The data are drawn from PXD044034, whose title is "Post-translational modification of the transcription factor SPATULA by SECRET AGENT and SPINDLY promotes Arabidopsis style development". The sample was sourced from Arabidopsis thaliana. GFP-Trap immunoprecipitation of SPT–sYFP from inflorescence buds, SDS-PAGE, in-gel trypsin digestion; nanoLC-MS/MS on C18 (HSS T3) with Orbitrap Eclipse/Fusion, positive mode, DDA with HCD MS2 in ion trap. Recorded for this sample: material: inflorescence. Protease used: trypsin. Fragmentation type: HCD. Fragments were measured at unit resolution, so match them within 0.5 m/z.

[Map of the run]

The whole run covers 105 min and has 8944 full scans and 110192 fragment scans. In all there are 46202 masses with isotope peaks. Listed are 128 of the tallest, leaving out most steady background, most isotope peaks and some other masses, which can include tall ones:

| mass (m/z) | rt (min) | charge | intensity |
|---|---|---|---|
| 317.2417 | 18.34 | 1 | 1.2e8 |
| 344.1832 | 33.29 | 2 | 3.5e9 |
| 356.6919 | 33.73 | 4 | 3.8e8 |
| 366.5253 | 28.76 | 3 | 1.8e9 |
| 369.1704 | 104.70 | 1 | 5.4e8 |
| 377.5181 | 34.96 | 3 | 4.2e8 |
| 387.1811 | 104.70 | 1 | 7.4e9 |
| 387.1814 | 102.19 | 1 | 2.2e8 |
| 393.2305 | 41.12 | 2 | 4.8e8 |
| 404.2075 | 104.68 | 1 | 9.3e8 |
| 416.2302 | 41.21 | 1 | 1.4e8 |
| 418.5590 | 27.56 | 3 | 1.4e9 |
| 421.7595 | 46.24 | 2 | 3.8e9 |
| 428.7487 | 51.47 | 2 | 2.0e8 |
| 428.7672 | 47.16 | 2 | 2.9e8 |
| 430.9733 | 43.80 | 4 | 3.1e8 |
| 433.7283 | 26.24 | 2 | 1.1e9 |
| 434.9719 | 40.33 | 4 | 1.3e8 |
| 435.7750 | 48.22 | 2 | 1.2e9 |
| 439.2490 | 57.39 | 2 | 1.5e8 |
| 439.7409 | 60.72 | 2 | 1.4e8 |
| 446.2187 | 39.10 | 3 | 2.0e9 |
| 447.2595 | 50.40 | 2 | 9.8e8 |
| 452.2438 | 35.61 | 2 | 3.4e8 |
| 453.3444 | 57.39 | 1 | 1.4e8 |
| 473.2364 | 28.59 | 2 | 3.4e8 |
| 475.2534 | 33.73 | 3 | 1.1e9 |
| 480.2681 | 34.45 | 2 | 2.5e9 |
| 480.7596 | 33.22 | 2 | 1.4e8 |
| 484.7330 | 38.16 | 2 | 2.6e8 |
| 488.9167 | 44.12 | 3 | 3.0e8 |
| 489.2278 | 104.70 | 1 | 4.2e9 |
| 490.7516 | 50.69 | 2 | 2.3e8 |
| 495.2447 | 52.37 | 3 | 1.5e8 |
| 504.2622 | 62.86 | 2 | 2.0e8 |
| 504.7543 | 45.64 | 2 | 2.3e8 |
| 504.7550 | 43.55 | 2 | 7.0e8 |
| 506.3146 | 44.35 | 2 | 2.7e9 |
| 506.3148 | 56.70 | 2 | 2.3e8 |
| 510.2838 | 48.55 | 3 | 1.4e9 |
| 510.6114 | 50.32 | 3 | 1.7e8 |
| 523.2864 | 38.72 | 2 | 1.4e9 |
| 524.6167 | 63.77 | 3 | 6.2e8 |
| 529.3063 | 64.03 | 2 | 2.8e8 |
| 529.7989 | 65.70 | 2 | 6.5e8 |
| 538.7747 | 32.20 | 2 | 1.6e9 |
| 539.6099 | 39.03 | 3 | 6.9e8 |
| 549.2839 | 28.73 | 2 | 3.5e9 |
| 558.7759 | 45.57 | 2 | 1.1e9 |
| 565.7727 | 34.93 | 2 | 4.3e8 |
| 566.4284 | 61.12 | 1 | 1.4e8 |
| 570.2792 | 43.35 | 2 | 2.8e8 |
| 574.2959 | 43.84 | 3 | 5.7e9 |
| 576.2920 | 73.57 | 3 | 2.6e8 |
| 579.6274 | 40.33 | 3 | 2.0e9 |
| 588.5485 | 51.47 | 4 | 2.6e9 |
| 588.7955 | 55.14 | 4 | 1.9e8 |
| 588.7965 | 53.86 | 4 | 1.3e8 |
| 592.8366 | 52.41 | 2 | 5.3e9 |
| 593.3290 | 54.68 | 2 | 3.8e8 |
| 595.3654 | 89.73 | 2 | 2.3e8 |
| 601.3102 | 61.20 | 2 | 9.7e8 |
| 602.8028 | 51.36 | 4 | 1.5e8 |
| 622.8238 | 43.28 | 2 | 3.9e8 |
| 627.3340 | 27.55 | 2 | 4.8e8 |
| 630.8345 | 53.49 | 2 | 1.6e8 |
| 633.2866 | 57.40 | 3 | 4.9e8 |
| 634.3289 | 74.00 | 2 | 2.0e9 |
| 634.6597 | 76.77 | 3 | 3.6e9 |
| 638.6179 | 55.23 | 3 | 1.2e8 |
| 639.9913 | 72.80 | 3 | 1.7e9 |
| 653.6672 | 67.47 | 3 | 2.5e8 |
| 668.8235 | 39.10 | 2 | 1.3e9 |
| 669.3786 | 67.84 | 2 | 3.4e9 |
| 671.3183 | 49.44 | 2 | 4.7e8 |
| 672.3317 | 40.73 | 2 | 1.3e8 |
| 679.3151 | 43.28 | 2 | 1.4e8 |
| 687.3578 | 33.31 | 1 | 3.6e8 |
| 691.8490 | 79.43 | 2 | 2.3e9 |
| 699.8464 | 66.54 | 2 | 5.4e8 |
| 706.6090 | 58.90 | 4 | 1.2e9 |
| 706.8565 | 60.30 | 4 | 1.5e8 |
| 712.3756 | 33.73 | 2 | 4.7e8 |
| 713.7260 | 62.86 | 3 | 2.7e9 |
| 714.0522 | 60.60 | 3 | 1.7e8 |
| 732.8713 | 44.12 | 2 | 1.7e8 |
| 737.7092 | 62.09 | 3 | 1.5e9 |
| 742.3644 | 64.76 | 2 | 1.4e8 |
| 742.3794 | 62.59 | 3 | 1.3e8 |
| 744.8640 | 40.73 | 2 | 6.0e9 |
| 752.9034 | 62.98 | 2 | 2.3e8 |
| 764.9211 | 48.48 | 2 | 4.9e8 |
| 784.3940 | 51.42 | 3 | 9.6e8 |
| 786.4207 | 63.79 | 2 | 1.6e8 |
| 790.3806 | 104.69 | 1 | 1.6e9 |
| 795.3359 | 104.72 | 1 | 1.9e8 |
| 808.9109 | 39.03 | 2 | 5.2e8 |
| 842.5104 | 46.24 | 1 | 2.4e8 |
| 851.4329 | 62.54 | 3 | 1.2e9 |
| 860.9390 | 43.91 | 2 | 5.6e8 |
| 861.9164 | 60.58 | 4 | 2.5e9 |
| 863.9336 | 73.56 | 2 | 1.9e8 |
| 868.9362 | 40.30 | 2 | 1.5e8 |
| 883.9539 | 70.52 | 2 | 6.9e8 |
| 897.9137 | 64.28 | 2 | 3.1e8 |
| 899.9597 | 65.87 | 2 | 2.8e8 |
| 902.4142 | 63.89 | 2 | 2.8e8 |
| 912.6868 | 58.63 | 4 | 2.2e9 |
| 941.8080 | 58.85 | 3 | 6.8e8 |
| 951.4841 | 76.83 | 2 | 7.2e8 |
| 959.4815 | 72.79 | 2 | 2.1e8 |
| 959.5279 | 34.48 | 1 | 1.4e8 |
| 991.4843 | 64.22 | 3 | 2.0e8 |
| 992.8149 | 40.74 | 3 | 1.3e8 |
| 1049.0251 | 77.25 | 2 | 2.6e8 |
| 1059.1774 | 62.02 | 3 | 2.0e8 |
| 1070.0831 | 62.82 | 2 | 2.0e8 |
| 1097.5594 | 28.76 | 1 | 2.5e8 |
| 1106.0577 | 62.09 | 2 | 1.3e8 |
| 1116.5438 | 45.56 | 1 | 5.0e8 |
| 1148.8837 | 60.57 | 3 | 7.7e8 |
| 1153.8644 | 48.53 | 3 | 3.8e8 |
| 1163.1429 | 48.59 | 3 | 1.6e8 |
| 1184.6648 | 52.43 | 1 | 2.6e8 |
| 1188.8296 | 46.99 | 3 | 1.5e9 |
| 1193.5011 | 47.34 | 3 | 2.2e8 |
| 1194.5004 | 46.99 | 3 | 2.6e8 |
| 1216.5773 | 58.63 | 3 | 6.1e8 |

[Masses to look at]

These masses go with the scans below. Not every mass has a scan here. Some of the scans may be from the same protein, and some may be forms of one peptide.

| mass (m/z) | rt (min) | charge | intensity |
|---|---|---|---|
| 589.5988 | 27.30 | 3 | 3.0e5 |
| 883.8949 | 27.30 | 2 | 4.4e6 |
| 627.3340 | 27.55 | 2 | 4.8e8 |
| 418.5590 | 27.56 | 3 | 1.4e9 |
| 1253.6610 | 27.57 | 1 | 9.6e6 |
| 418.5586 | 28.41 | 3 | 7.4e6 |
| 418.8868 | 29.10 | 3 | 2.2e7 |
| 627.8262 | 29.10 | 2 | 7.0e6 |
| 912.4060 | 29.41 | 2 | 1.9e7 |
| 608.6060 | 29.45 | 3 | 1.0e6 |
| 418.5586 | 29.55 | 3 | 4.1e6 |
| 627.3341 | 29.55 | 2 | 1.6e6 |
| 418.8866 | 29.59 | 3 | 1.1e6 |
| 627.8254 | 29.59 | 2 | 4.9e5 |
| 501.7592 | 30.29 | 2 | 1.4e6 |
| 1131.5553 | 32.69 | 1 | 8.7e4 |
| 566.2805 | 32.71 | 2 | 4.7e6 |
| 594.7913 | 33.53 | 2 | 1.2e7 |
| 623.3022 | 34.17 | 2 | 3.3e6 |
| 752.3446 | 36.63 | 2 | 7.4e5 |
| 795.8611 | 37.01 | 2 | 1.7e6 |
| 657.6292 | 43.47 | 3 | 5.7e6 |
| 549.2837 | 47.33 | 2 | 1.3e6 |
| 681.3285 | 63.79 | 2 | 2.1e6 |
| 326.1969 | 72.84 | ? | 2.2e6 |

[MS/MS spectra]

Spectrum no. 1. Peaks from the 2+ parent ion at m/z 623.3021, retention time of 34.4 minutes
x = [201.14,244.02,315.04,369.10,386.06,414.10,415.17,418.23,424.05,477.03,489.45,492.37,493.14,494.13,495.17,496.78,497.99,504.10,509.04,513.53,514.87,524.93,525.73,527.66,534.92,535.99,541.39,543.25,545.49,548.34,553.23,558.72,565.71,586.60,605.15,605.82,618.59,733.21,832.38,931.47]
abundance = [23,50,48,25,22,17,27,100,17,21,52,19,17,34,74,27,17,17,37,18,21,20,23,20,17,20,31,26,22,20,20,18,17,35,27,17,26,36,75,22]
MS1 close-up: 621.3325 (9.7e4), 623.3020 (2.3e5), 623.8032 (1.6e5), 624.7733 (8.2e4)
Ions assigned: y(4) 418.23, y(5) 489.45, y(7) 733.21, y(8) 832.38, y(9) 931.47, b(3) 244.02, b(4) 315.04, b(5) 414.10, b(6)-H2O 495.17, a(5) 386.06
Possible peptides:
  GGEAVVDEAPSSK | 99%
Protein: Transcription factor SPATULA (SPT, Q9FUA4)

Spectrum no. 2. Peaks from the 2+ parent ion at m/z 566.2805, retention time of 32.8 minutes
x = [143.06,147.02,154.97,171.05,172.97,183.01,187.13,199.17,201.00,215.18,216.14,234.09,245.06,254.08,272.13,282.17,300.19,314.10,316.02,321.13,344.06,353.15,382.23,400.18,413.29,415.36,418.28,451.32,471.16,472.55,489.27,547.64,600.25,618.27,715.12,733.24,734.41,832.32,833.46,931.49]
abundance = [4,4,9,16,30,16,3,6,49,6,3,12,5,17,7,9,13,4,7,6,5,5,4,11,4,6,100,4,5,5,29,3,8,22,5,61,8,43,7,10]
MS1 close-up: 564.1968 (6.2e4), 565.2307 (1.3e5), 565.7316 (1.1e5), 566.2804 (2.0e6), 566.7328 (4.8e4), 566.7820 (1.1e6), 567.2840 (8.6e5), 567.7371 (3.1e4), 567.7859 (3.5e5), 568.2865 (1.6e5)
Against scan 1, the neutral mass is about 114.04 Da lighter. Shared peaks include that scan's y(4), y(5), y(7), y(8) and y(9). Shifted by that mass: that scan's b(4) to 201.00 (b(2) here), b(5) to 300.19 (b(3) here).
Ions assigned: y(1) 147.02, y(2) 234.09, y(3) 321.13, y(4) 418.28, y(5) 489.27, y(5)^2 245.06, y(6) 618.27, y(7) 733.24, y(8) 832.32, y(9) 931.49, b(2) 201.00, b(3) 300.19, y(4)-H2O 400.18, y(5)-H2O 471.16, y(6)-H2O 600.25, b(2)-H2O 183.01, b(3)-H2O 282.17, a(2) 172.97, a(3) 272.13, y(7) iso1 734.41, y(8) iso1 833.46
Possible peptides:
  EAVVDEAPSSK | 99%
Protein: Transcription factor SPATULA (SPT, Q9FUA4)

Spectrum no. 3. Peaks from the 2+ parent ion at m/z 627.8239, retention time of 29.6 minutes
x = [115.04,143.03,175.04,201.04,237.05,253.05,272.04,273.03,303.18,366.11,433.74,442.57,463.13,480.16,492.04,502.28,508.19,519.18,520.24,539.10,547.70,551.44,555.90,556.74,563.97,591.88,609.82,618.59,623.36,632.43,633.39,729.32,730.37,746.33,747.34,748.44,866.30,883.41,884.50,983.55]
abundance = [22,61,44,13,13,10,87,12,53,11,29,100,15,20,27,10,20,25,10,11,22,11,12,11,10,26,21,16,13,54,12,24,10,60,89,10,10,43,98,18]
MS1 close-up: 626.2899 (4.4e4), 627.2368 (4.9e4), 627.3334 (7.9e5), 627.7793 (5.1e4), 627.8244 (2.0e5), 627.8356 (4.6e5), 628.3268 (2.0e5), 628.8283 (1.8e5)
Ions assigned: y(1) 175.04, y(2) 303.18, y(4) 519.18, y(5) 632.43, y(6) 747.34, y(7) 884.50, y(7)^2 442.57, y(8) 983.55, b(2) 143.03, b(3) 272.04, b(5) 508.19, b(6) 623.36, y(4)-NH3 502.28, y(6)-H2O 729.32, a(2) 115.04, prec-H2O^2 618.59, y(4) iso1 520.24, y(5) iso1 633.39, y(6) iso1 748.44
Possible peptides:
  AAEVHN[Deamidated]LSEKR | 98%
Protein: Transcription factor SPATULA (SPT, Q9FUA4)

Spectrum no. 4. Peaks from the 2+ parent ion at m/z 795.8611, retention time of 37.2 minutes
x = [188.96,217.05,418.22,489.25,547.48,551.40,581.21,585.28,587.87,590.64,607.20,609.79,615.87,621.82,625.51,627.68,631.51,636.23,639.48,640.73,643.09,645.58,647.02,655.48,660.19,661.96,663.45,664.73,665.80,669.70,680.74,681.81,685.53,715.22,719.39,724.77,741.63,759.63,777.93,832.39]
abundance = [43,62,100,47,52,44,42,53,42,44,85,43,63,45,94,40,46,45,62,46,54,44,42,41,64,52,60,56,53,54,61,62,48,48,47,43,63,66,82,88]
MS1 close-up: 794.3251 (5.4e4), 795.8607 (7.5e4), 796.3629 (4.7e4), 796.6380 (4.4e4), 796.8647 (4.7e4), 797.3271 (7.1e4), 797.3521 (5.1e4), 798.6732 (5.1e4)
Compared with scan 1, the neutral mass is about 345.12 Da heavier. Recurring here: scan 1's y(4), y(5) and y(8). Shifted by that mass: that scan's b(4) to 660.19 (b(7) here).
Ions assigned: y(4) 418.22, y(5) 489.25, y(8) 832.39, b(2) 217.05, b(7) 660.19
Possible peptides:
  SEEGGEAVVDEAPSSK | 70%
Protein: Transcription factor SPATULA (SPT, Q9FUA4), if the peptide is right

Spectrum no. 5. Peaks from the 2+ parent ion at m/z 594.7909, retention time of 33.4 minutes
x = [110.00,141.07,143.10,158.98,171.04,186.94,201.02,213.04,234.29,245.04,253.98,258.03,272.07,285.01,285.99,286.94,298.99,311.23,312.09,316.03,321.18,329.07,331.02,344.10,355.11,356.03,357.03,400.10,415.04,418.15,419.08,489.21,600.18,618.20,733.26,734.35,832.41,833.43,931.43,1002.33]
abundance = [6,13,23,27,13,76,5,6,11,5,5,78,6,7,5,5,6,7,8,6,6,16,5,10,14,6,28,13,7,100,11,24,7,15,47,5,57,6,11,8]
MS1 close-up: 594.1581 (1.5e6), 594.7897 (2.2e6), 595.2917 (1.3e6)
Relative to scan 2, this peptide measures about 57.02 Da heavier. Shared peaks include scan 2's y(3), y(4), y(5), y(6), y(7), y(8) and y(9). Moved by the same mass: scan 2's b(2) to 258.03 (b(3) here), b(3) to 357.03 (b(4) here).
Ions assigned: y(3) 321.18, y(4) 418.15, y(5) 489.21, y(6) 618.20, y(7) 733.26, y(8) 832.41, y(9) 931.43, y(10) 1002.33, b(2) 186.94, b(3) 258.03, b(4) 357.03, y(4)-H2O 400.10, y(6)-H2O 600.18, a(2) 158.98, a(4) 329.07, y(4) iso1 419.08, y(7) iso1 734.35, y(8) iso1 833.43
Possible peptides:
  GEAVVDEAPSSK | 99%
Protein: Transcription factor SPATULA (SPT, Q9FUA4)

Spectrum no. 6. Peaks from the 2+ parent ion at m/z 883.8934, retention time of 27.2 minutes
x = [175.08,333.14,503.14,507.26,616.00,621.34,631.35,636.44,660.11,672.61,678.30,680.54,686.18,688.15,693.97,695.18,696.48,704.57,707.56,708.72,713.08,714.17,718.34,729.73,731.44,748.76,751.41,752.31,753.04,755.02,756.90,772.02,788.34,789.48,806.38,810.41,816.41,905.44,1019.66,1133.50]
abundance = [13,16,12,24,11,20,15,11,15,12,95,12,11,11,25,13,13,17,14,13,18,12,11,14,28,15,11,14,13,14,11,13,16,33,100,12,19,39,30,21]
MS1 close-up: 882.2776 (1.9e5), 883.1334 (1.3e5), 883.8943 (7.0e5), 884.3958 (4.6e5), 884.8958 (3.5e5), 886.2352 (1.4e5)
Ions assigned: y(1) 175.08, y(3) 333.14, y(5) 507.26, y(6) 621.34, y(7) 678.30, y(8) 806.38, y(9) 905.44, y(11) 1133.50, y(17)^2 810.41, y(8)-H2O 788.34, b(6)-NH3 503.14
Possible peptides:
  FSGGGNNNNVQGNSSGTR | 99%
Protein: Transcription factor SPATULA (SPT, Q9FUA4)

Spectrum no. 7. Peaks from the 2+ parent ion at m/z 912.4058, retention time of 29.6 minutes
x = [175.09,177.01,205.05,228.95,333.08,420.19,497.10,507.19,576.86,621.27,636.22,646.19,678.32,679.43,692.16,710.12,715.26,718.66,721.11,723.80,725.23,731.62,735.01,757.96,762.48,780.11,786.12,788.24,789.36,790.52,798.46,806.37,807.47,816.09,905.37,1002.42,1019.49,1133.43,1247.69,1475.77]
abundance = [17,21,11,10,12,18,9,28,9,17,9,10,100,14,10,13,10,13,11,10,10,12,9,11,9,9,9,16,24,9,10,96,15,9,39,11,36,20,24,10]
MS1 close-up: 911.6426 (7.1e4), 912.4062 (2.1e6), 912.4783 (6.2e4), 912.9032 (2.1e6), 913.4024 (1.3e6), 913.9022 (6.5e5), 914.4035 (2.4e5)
Against scan 6, the neutral mass is about 57.02 Da heavier. Shared peaks include that scan's y(1), y(3), y(5), y(6), y(7), y(8), y(9) and y(11).
Ions assigned: y(1) 175.09, y(3) 333.08, y(4) 420.19, y(5) 507.19, y(6) 621.27, y(7) 678.32, y(8) 806.37, y(9) 905.37, y(10) 1019.49, y(11) 1133.43, y(12) 1247.69, y(14)^2 710.12, y(15) 1475.77, b(2) 205.05, y(8)-NH3 789.36, y(10)-NH3 1002.42, y(16)-H2O^2 757.96, b(9)-NH3 788.24, a(2) 177.01, y(7) iso1 679.43, y(8)-NH3 iso1 790.52, y(8) iso1 807.47
Possible peptides:
  GFSGGGNNNNVQGNSSGTR | 99%
Protein: Transcription factor SPATULA (SPT, Q9FUA4)

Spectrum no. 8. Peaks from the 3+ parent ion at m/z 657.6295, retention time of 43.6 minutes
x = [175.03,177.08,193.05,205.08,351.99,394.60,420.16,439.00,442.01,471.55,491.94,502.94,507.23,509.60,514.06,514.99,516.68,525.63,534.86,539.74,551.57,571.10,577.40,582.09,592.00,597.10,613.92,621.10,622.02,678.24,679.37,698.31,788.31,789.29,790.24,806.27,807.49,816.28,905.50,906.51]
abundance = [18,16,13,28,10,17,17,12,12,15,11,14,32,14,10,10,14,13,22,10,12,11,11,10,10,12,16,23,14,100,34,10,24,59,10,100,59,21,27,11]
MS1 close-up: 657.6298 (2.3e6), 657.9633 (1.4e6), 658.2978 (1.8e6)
Against scan 7, the neutral mass is about 147.07 Da heavier. Recurring here: scan 7's y(1), y(4), y(5), y(6), y(7), y(8) and y(9). Shifted by that mass: scan 7's b(2) to 351.99 (b(3) here).
Ions assigned: y(1) 175.03, y(4) 420.16, y(5) 507.23, y(6) 621.10, y(7) 678.24, y(8) 806.27, y(9) 905.50, b(2) 205.08, b(3) 351.99, b(4) 439.00, y(8)-H2O 788.31, y(8)-NH3 789.29, a(2) 177.08, y(7) iso1 679.37, y(8)-NH3 iso1 790.24, y(9) iso1 906.51
Possible peptides:
  FGFSGGGNNNNVQGNSSGTR | 99%
Protein: Transcription factor SPATULA (SPT, Q9FUA4)

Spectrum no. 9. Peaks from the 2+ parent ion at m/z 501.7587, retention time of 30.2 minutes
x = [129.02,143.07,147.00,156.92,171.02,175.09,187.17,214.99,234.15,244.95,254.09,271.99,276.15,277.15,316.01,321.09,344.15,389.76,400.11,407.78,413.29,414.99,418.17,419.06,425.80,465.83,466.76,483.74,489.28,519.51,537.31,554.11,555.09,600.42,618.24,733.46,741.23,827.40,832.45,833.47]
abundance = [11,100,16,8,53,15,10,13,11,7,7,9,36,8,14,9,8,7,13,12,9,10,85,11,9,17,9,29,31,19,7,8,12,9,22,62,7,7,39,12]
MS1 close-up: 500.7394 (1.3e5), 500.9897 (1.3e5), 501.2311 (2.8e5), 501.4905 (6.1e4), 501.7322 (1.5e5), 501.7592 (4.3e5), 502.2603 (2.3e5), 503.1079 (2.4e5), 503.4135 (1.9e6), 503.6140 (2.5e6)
Compared with scan 2, this peptide measures about 129.04 Da lighter. The peaks in common include scan 2's y(2), y(3), y(4), y(5), y(5)^2, y(6), y(7) and y(8). Shifted by that mass: scan 2's b(3) to 171.02 (b(2) here).
Ions assigned: y(1) 147.00, y(2) 234.15, y(3) 321.09, y(4) 418.17, y(5) 489.28, y(5)^2 244.95, y(6) 618.24, y(7) 733.46, y(8) 832.45, b(2) 171.02, y(1)-H2O 129.02, y(4)-H2O 400.11, a(2) 143.07, a(8) 741.23, y(4) iso1 419.06, y(8) iso1 833.47
Possible peptides:
  AVVDEAPSSK | 99%
Protein: Transcription factor SPATULA (SPT, Q9FUA4)

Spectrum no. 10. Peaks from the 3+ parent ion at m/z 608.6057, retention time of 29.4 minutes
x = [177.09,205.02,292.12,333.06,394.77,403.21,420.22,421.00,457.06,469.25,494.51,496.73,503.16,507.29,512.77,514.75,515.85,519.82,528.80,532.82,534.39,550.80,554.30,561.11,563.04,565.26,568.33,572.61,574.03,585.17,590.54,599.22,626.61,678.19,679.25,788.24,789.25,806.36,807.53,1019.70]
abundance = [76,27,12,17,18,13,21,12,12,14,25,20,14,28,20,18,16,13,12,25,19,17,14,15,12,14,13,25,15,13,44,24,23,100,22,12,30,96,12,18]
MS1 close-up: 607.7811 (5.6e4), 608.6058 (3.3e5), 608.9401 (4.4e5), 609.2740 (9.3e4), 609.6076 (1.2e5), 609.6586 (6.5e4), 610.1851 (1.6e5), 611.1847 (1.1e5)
Same neutral mass as scan 7, at another charge and at about the same time. Shared peaks include scan 7's b(2), y(3), y(4), y(5), y(7) and y(8).
Ions assigned: y(3) 333.06, y(4) 420.22, y(5) 507.29, y(7) 678.19, y(8) 806.36, b(2) 205.02, b(3) 292.12, b(12)^2 574.03, y(8)-NH3 789.25, a(2) 177.09, b(9)^2 or y(4)-NH3 403.21, y(7) iso1 679.25, y(8) iso1 807.53
Possible peptides:
  GFSGGGNNNNVQGNSSGTR | 90%
Protein: Transcription factor SPATULA (SPT, Q9FUA4)

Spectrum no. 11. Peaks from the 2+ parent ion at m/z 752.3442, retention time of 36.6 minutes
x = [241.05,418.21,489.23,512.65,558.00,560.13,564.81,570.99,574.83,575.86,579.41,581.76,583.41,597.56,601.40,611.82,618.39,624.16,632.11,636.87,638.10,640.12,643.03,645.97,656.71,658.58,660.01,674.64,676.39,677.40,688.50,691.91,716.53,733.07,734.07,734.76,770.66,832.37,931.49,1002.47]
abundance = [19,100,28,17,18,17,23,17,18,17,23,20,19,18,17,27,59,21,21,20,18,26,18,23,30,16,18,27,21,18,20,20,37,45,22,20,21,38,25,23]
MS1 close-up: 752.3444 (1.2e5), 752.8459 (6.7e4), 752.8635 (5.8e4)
Against scan 1, this peptide measures about 258.08 Da heavier. The peaks in common include scan 1's y(4), y(5), y(8) and y(9).
Ions assigned: y(4) 418.21, y(5) 489.23, y(6) 618.39, y(8) 832.37, y(9) 931.49, y(10) 1002.47, b(2)-H2O 241.05
Possible peptides:
  EEGGEAVVDEAPSSK | 99%
Protein: Transcription factor SPATULA (SPT, Q9FUA4)

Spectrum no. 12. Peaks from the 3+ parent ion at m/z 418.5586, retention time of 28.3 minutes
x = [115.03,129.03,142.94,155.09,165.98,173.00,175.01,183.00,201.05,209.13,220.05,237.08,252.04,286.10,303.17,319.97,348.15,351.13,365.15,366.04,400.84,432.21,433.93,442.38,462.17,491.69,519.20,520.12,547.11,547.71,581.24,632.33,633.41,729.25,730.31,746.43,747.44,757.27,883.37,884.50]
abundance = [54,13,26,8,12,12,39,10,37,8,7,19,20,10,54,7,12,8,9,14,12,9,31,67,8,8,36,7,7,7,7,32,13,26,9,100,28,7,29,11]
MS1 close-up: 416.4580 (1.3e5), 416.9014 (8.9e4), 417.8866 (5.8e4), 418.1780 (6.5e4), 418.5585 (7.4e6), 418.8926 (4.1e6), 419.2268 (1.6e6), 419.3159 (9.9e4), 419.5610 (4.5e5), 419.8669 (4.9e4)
Against scan 3, the neutral mass is about 0.98 Da lighter. Recurring here: scan 3's b(2), y(1), y(2), y(4), y(5) and y(7)^2.
Ions assigned: y(1) 175.01, y(2) 303.17, y(3) 432.21, y(4) 519.20, y(5) 632.33, y(6) 746.43, y(7) 883.37, y(7)^2 442.38, y(8)^2 491.69, b(2) 142.94, y(2)-NH3 286.10, y(9)-H2O^2 547.11, a(2) 115.03, y(4) iso1 520.12, y(5) iso1 633.41, y(6) iso1 747.44, y(7) iso1 884.50
Possible peptides:
  AAEVHNLSEKR | 99%
Protein: Transcription factor SPATULA (SPT, Q9FUA4)

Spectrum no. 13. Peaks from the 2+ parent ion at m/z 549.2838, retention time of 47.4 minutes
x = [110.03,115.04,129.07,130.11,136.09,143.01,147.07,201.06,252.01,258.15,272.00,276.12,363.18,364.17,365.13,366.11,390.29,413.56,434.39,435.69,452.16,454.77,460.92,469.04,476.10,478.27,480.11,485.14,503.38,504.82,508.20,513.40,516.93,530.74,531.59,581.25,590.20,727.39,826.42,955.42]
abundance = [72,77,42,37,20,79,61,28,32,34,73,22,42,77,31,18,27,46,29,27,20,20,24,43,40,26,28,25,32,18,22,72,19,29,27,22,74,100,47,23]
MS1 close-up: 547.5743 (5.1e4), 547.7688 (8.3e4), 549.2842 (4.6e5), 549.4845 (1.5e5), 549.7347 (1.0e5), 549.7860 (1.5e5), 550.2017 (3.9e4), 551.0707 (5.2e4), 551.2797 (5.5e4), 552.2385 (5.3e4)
Compared with scan 12, the neutral mass is about 156.10 Da lighter. The peaks in common include that scan's b(2). Shifted by that mass: scan 12's y(2) to 147.07 (y(1) here), y(3) to 276.12 (y(2) here), y(4) to 363.18 (y(3) here), y(5) to 476.10 (y(4) here), y(6) to 590.20 (y(5) here).
Ions assigned: y(1) 147.07, y(2) 276.12, y(3) 363.18, y(4) 476.10, y(5) 590.20, y(6) 727.39, y(6)^2 364.17, y(7) 826.42, y(7)^2 413.56, y(8) 955.42, y(8)^2 478.27, b(2) 143.01, b(3) 272.00, b(5) 508.20, y(1)-H2O 129.07, y(9)-H2O^2 504.82, a(2) 115.04, a(5) 480.11, imm(H) 110.03
Possible peptides:
  AAEVHNLSEK | 99%
Protein: Transcription factor SPATULA (SPT, Q9FUA4)

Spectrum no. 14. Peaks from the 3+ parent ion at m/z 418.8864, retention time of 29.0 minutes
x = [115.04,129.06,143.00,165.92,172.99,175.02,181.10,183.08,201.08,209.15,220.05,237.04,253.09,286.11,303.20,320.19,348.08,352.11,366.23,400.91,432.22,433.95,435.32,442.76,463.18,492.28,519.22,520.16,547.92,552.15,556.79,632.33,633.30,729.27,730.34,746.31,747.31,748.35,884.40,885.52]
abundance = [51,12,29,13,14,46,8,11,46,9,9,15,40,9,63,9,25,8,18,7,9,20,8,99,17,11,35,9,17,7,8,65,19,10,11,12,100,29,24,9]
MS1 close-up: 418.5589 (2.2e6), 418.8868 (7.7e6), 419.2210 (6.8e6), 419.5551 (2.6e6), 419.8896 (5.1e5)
The same neutral mass as scan 3, at another charge. The peaks in common include scan 3's b(2), y(1), y(2), y(4), y(5), y(6), y(7) and y(7)^2.
Ions assigned: y(1) 175.02, y(2) 303.20, y(3) 432.22, y(4) 519.22, y(5) 632.33, y(6) 747.31, y(7) 884.40, y(7)^2 442.76, y(8)^2 492.28, y(9)^2 556.79, b(2) 143.00, y(2)-NH3 286.11, y(6)-NH3 730.34, y(9)-H2O^2 547.92, a(2) 115.04, y(4) iso1 520.16, y(5) iso1 633.30, y(6) iso1 748.35, y(7) iso1 885.52
Possible peptides:
  AAEVHN[Deamidated]LSEKR | 95%
Protein: Transcription factor SPATULA (SPT, Q9FUA4)

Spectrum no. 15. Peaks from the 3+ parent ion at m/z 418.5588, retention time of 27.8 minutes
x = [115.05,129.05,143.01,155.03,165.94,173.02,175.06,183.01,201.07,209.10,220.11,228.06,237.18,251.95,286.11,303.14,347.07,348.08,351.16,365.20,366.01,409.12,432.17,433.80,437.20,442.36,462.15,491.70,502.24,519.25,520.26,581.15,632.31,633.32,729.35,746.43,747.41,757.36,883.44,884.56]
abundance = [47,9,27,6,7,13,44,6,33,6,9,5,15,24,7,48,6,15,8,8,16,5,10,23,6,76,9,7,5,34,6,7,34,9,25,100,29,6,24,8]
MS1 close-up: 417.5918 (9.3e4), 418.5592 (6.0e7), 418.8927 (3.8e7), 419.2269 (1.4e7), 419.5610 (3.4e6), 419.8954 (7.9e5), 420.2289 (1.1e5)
The same precursor as scan 12. The peaks in common include scan 12's y(2), y(3), y(4), y(5), y(6), y(7), y(7)^2 and y(8)^2.
Ions assigned: y(1) 175.06, y(2) 303.14, y(3) 432.17, y(4) 519.25, y(5) 632.31, y(6) 746.43, y(7) 883.44, y(7)^2 442.36, y(8)^2 491.70, b(2) 143.01, y(2)-NH3 286.11, y(4)-NH3 502.24, y(6)-NH3 729.35, a(2) 115.05, y(4) iso1 520.26, y(5) iso1 633.32, y(6) iso1 747.41, y(7) iso1 884.56
Possible peptides:
  AAEVHNLSEKR | 99%
Protein: Transcription factor SPATULA (SPT, Q9FUA4)

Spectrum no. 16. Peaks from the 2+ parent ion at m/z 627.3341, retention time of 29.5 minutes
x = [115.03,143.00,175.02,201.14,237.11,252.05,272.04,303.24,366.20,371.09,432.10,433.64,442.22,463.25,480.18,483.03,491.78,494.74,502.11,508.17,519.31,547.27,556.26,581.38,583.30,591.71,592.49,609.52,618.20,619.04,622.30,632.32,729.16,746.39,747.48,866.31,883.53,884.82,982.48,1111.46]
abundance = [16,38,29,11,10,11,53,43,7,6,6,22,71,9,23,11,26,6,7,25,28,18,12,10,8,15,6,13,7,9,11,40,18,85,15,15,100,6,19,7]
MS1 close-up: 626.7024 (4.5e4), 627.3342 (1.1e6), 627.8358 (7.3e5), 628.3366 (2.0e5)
The same neutral mass as scan 12, in a different charge state. Recurring here: that scan's y(2), y(3), y(4), y(5), y(6), y(7), y(7)^2 and y(8)^2.
Ions assigned: y(1) 175.02, y(2) 303.24, y(3) 432.10, y(4) 519.31, y(5) 632.32, y(6) 746.39, y(7) 883.53, y(7)^2 442.22, y(8) 982.48, y(8)^2 491.78, y(9) 1111.46, y(9)^2 556.26, y(10)^2 591.71, b(2) 143.00, b(3) 272.04, b(4) 371.09, b(5) 508.17, b(6) 622.30, y(4)-NH3 502.11, y(7)-NH3 866.31, y(9)-H2O^2 547.27, a(2) 115.03, a(5) 480.18, prec-H2O^2 618.20, prec-NH3^2 619.04, y(6) iso1 747.48
Possible peptides:
  AAEVHNLSEKR | 99%
Protein: Transcription factor SPATULA (SPT, Q9FUA4)

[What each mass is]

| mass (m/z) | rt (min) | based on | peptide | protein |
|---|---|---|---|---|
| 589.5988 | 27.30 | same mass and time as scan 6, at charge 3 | FSGGGNNNNVQGNSSGTR | SPT |
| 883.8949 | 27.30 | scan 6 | FSGGGNNNNVQGNSSGTR | SPT |
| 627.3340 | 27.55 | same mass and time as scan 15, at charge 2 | AAEVHNLSEKR | SPT |
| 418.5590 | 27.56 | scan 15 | AAEVHNLSEKR | SPT |
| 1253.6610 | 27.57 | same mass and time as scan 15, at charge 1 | AAEVHNLSEKR | SPT |
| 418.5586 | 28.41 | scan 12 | AAEVHNLSEKR | SPT |
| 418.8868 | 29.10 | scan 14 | AAEVHN[Deamidated]LSEKR | SPT |
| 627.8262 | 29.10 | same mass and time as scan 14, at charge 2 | AAEVHN[Deamidated]LSEKR | SPT |
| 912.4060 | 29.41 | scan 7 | GFSGGGNNNNVQGNSSGTR | SPT |
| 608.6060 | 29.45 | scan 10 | GFSGGGNNNNVQGNSSGTR | SPT |
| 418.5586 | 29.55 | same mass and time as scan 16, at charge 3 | AAEVHNLSEKR | SPT |
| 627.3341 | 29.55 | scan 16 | AAEVHNLSEKR | SPT |
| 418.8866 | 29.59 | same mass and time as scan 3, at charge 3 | AAEVHN[Deamidated]LSEKR | SPT |
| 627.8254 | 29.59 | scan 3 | AAEVHN[Deamidated]LSEKR | SPT |
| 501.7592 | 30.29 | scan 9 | AVVDEAPSSK | SPT |
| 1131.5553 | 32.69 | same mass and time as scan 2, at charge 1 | EAVVDEAPSSK | SPT |
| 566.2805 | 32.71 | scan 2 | EAVVDEAPSSK | SPT |
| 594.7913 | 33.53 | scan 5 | GEAVVDEAPSSK | SPT |
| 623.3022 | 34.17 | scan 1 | GGEAVVDEAPSSK | SPT |
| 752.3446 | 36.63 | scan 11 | EEGGEAVVDEAPSSK | SPT |
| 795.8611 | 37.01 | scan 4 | SEEGGEAVVDEAPSSK (uncertain) | SPT, if the peptide is right |
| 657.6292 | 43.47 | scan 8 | FGFSGGGNNNNVQGNSSGTR | SPT |
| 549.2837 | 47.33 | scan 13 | AAEVHNLSEK | SPT |
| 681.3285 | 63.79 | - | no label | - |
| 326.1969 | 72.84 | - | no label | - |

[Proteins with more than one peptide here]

- Scans 1, 2, 3, 5, 6, 7, 8, 9, 10, 11, 12, 13, 14, 15 and 16: 10 peptides of Transcription factor SPATULA (SPT, Q9FUA4). These scans cover residues 130-149, 170-184 and 198-208 of its 373 residues. Scan 4 may belong here too.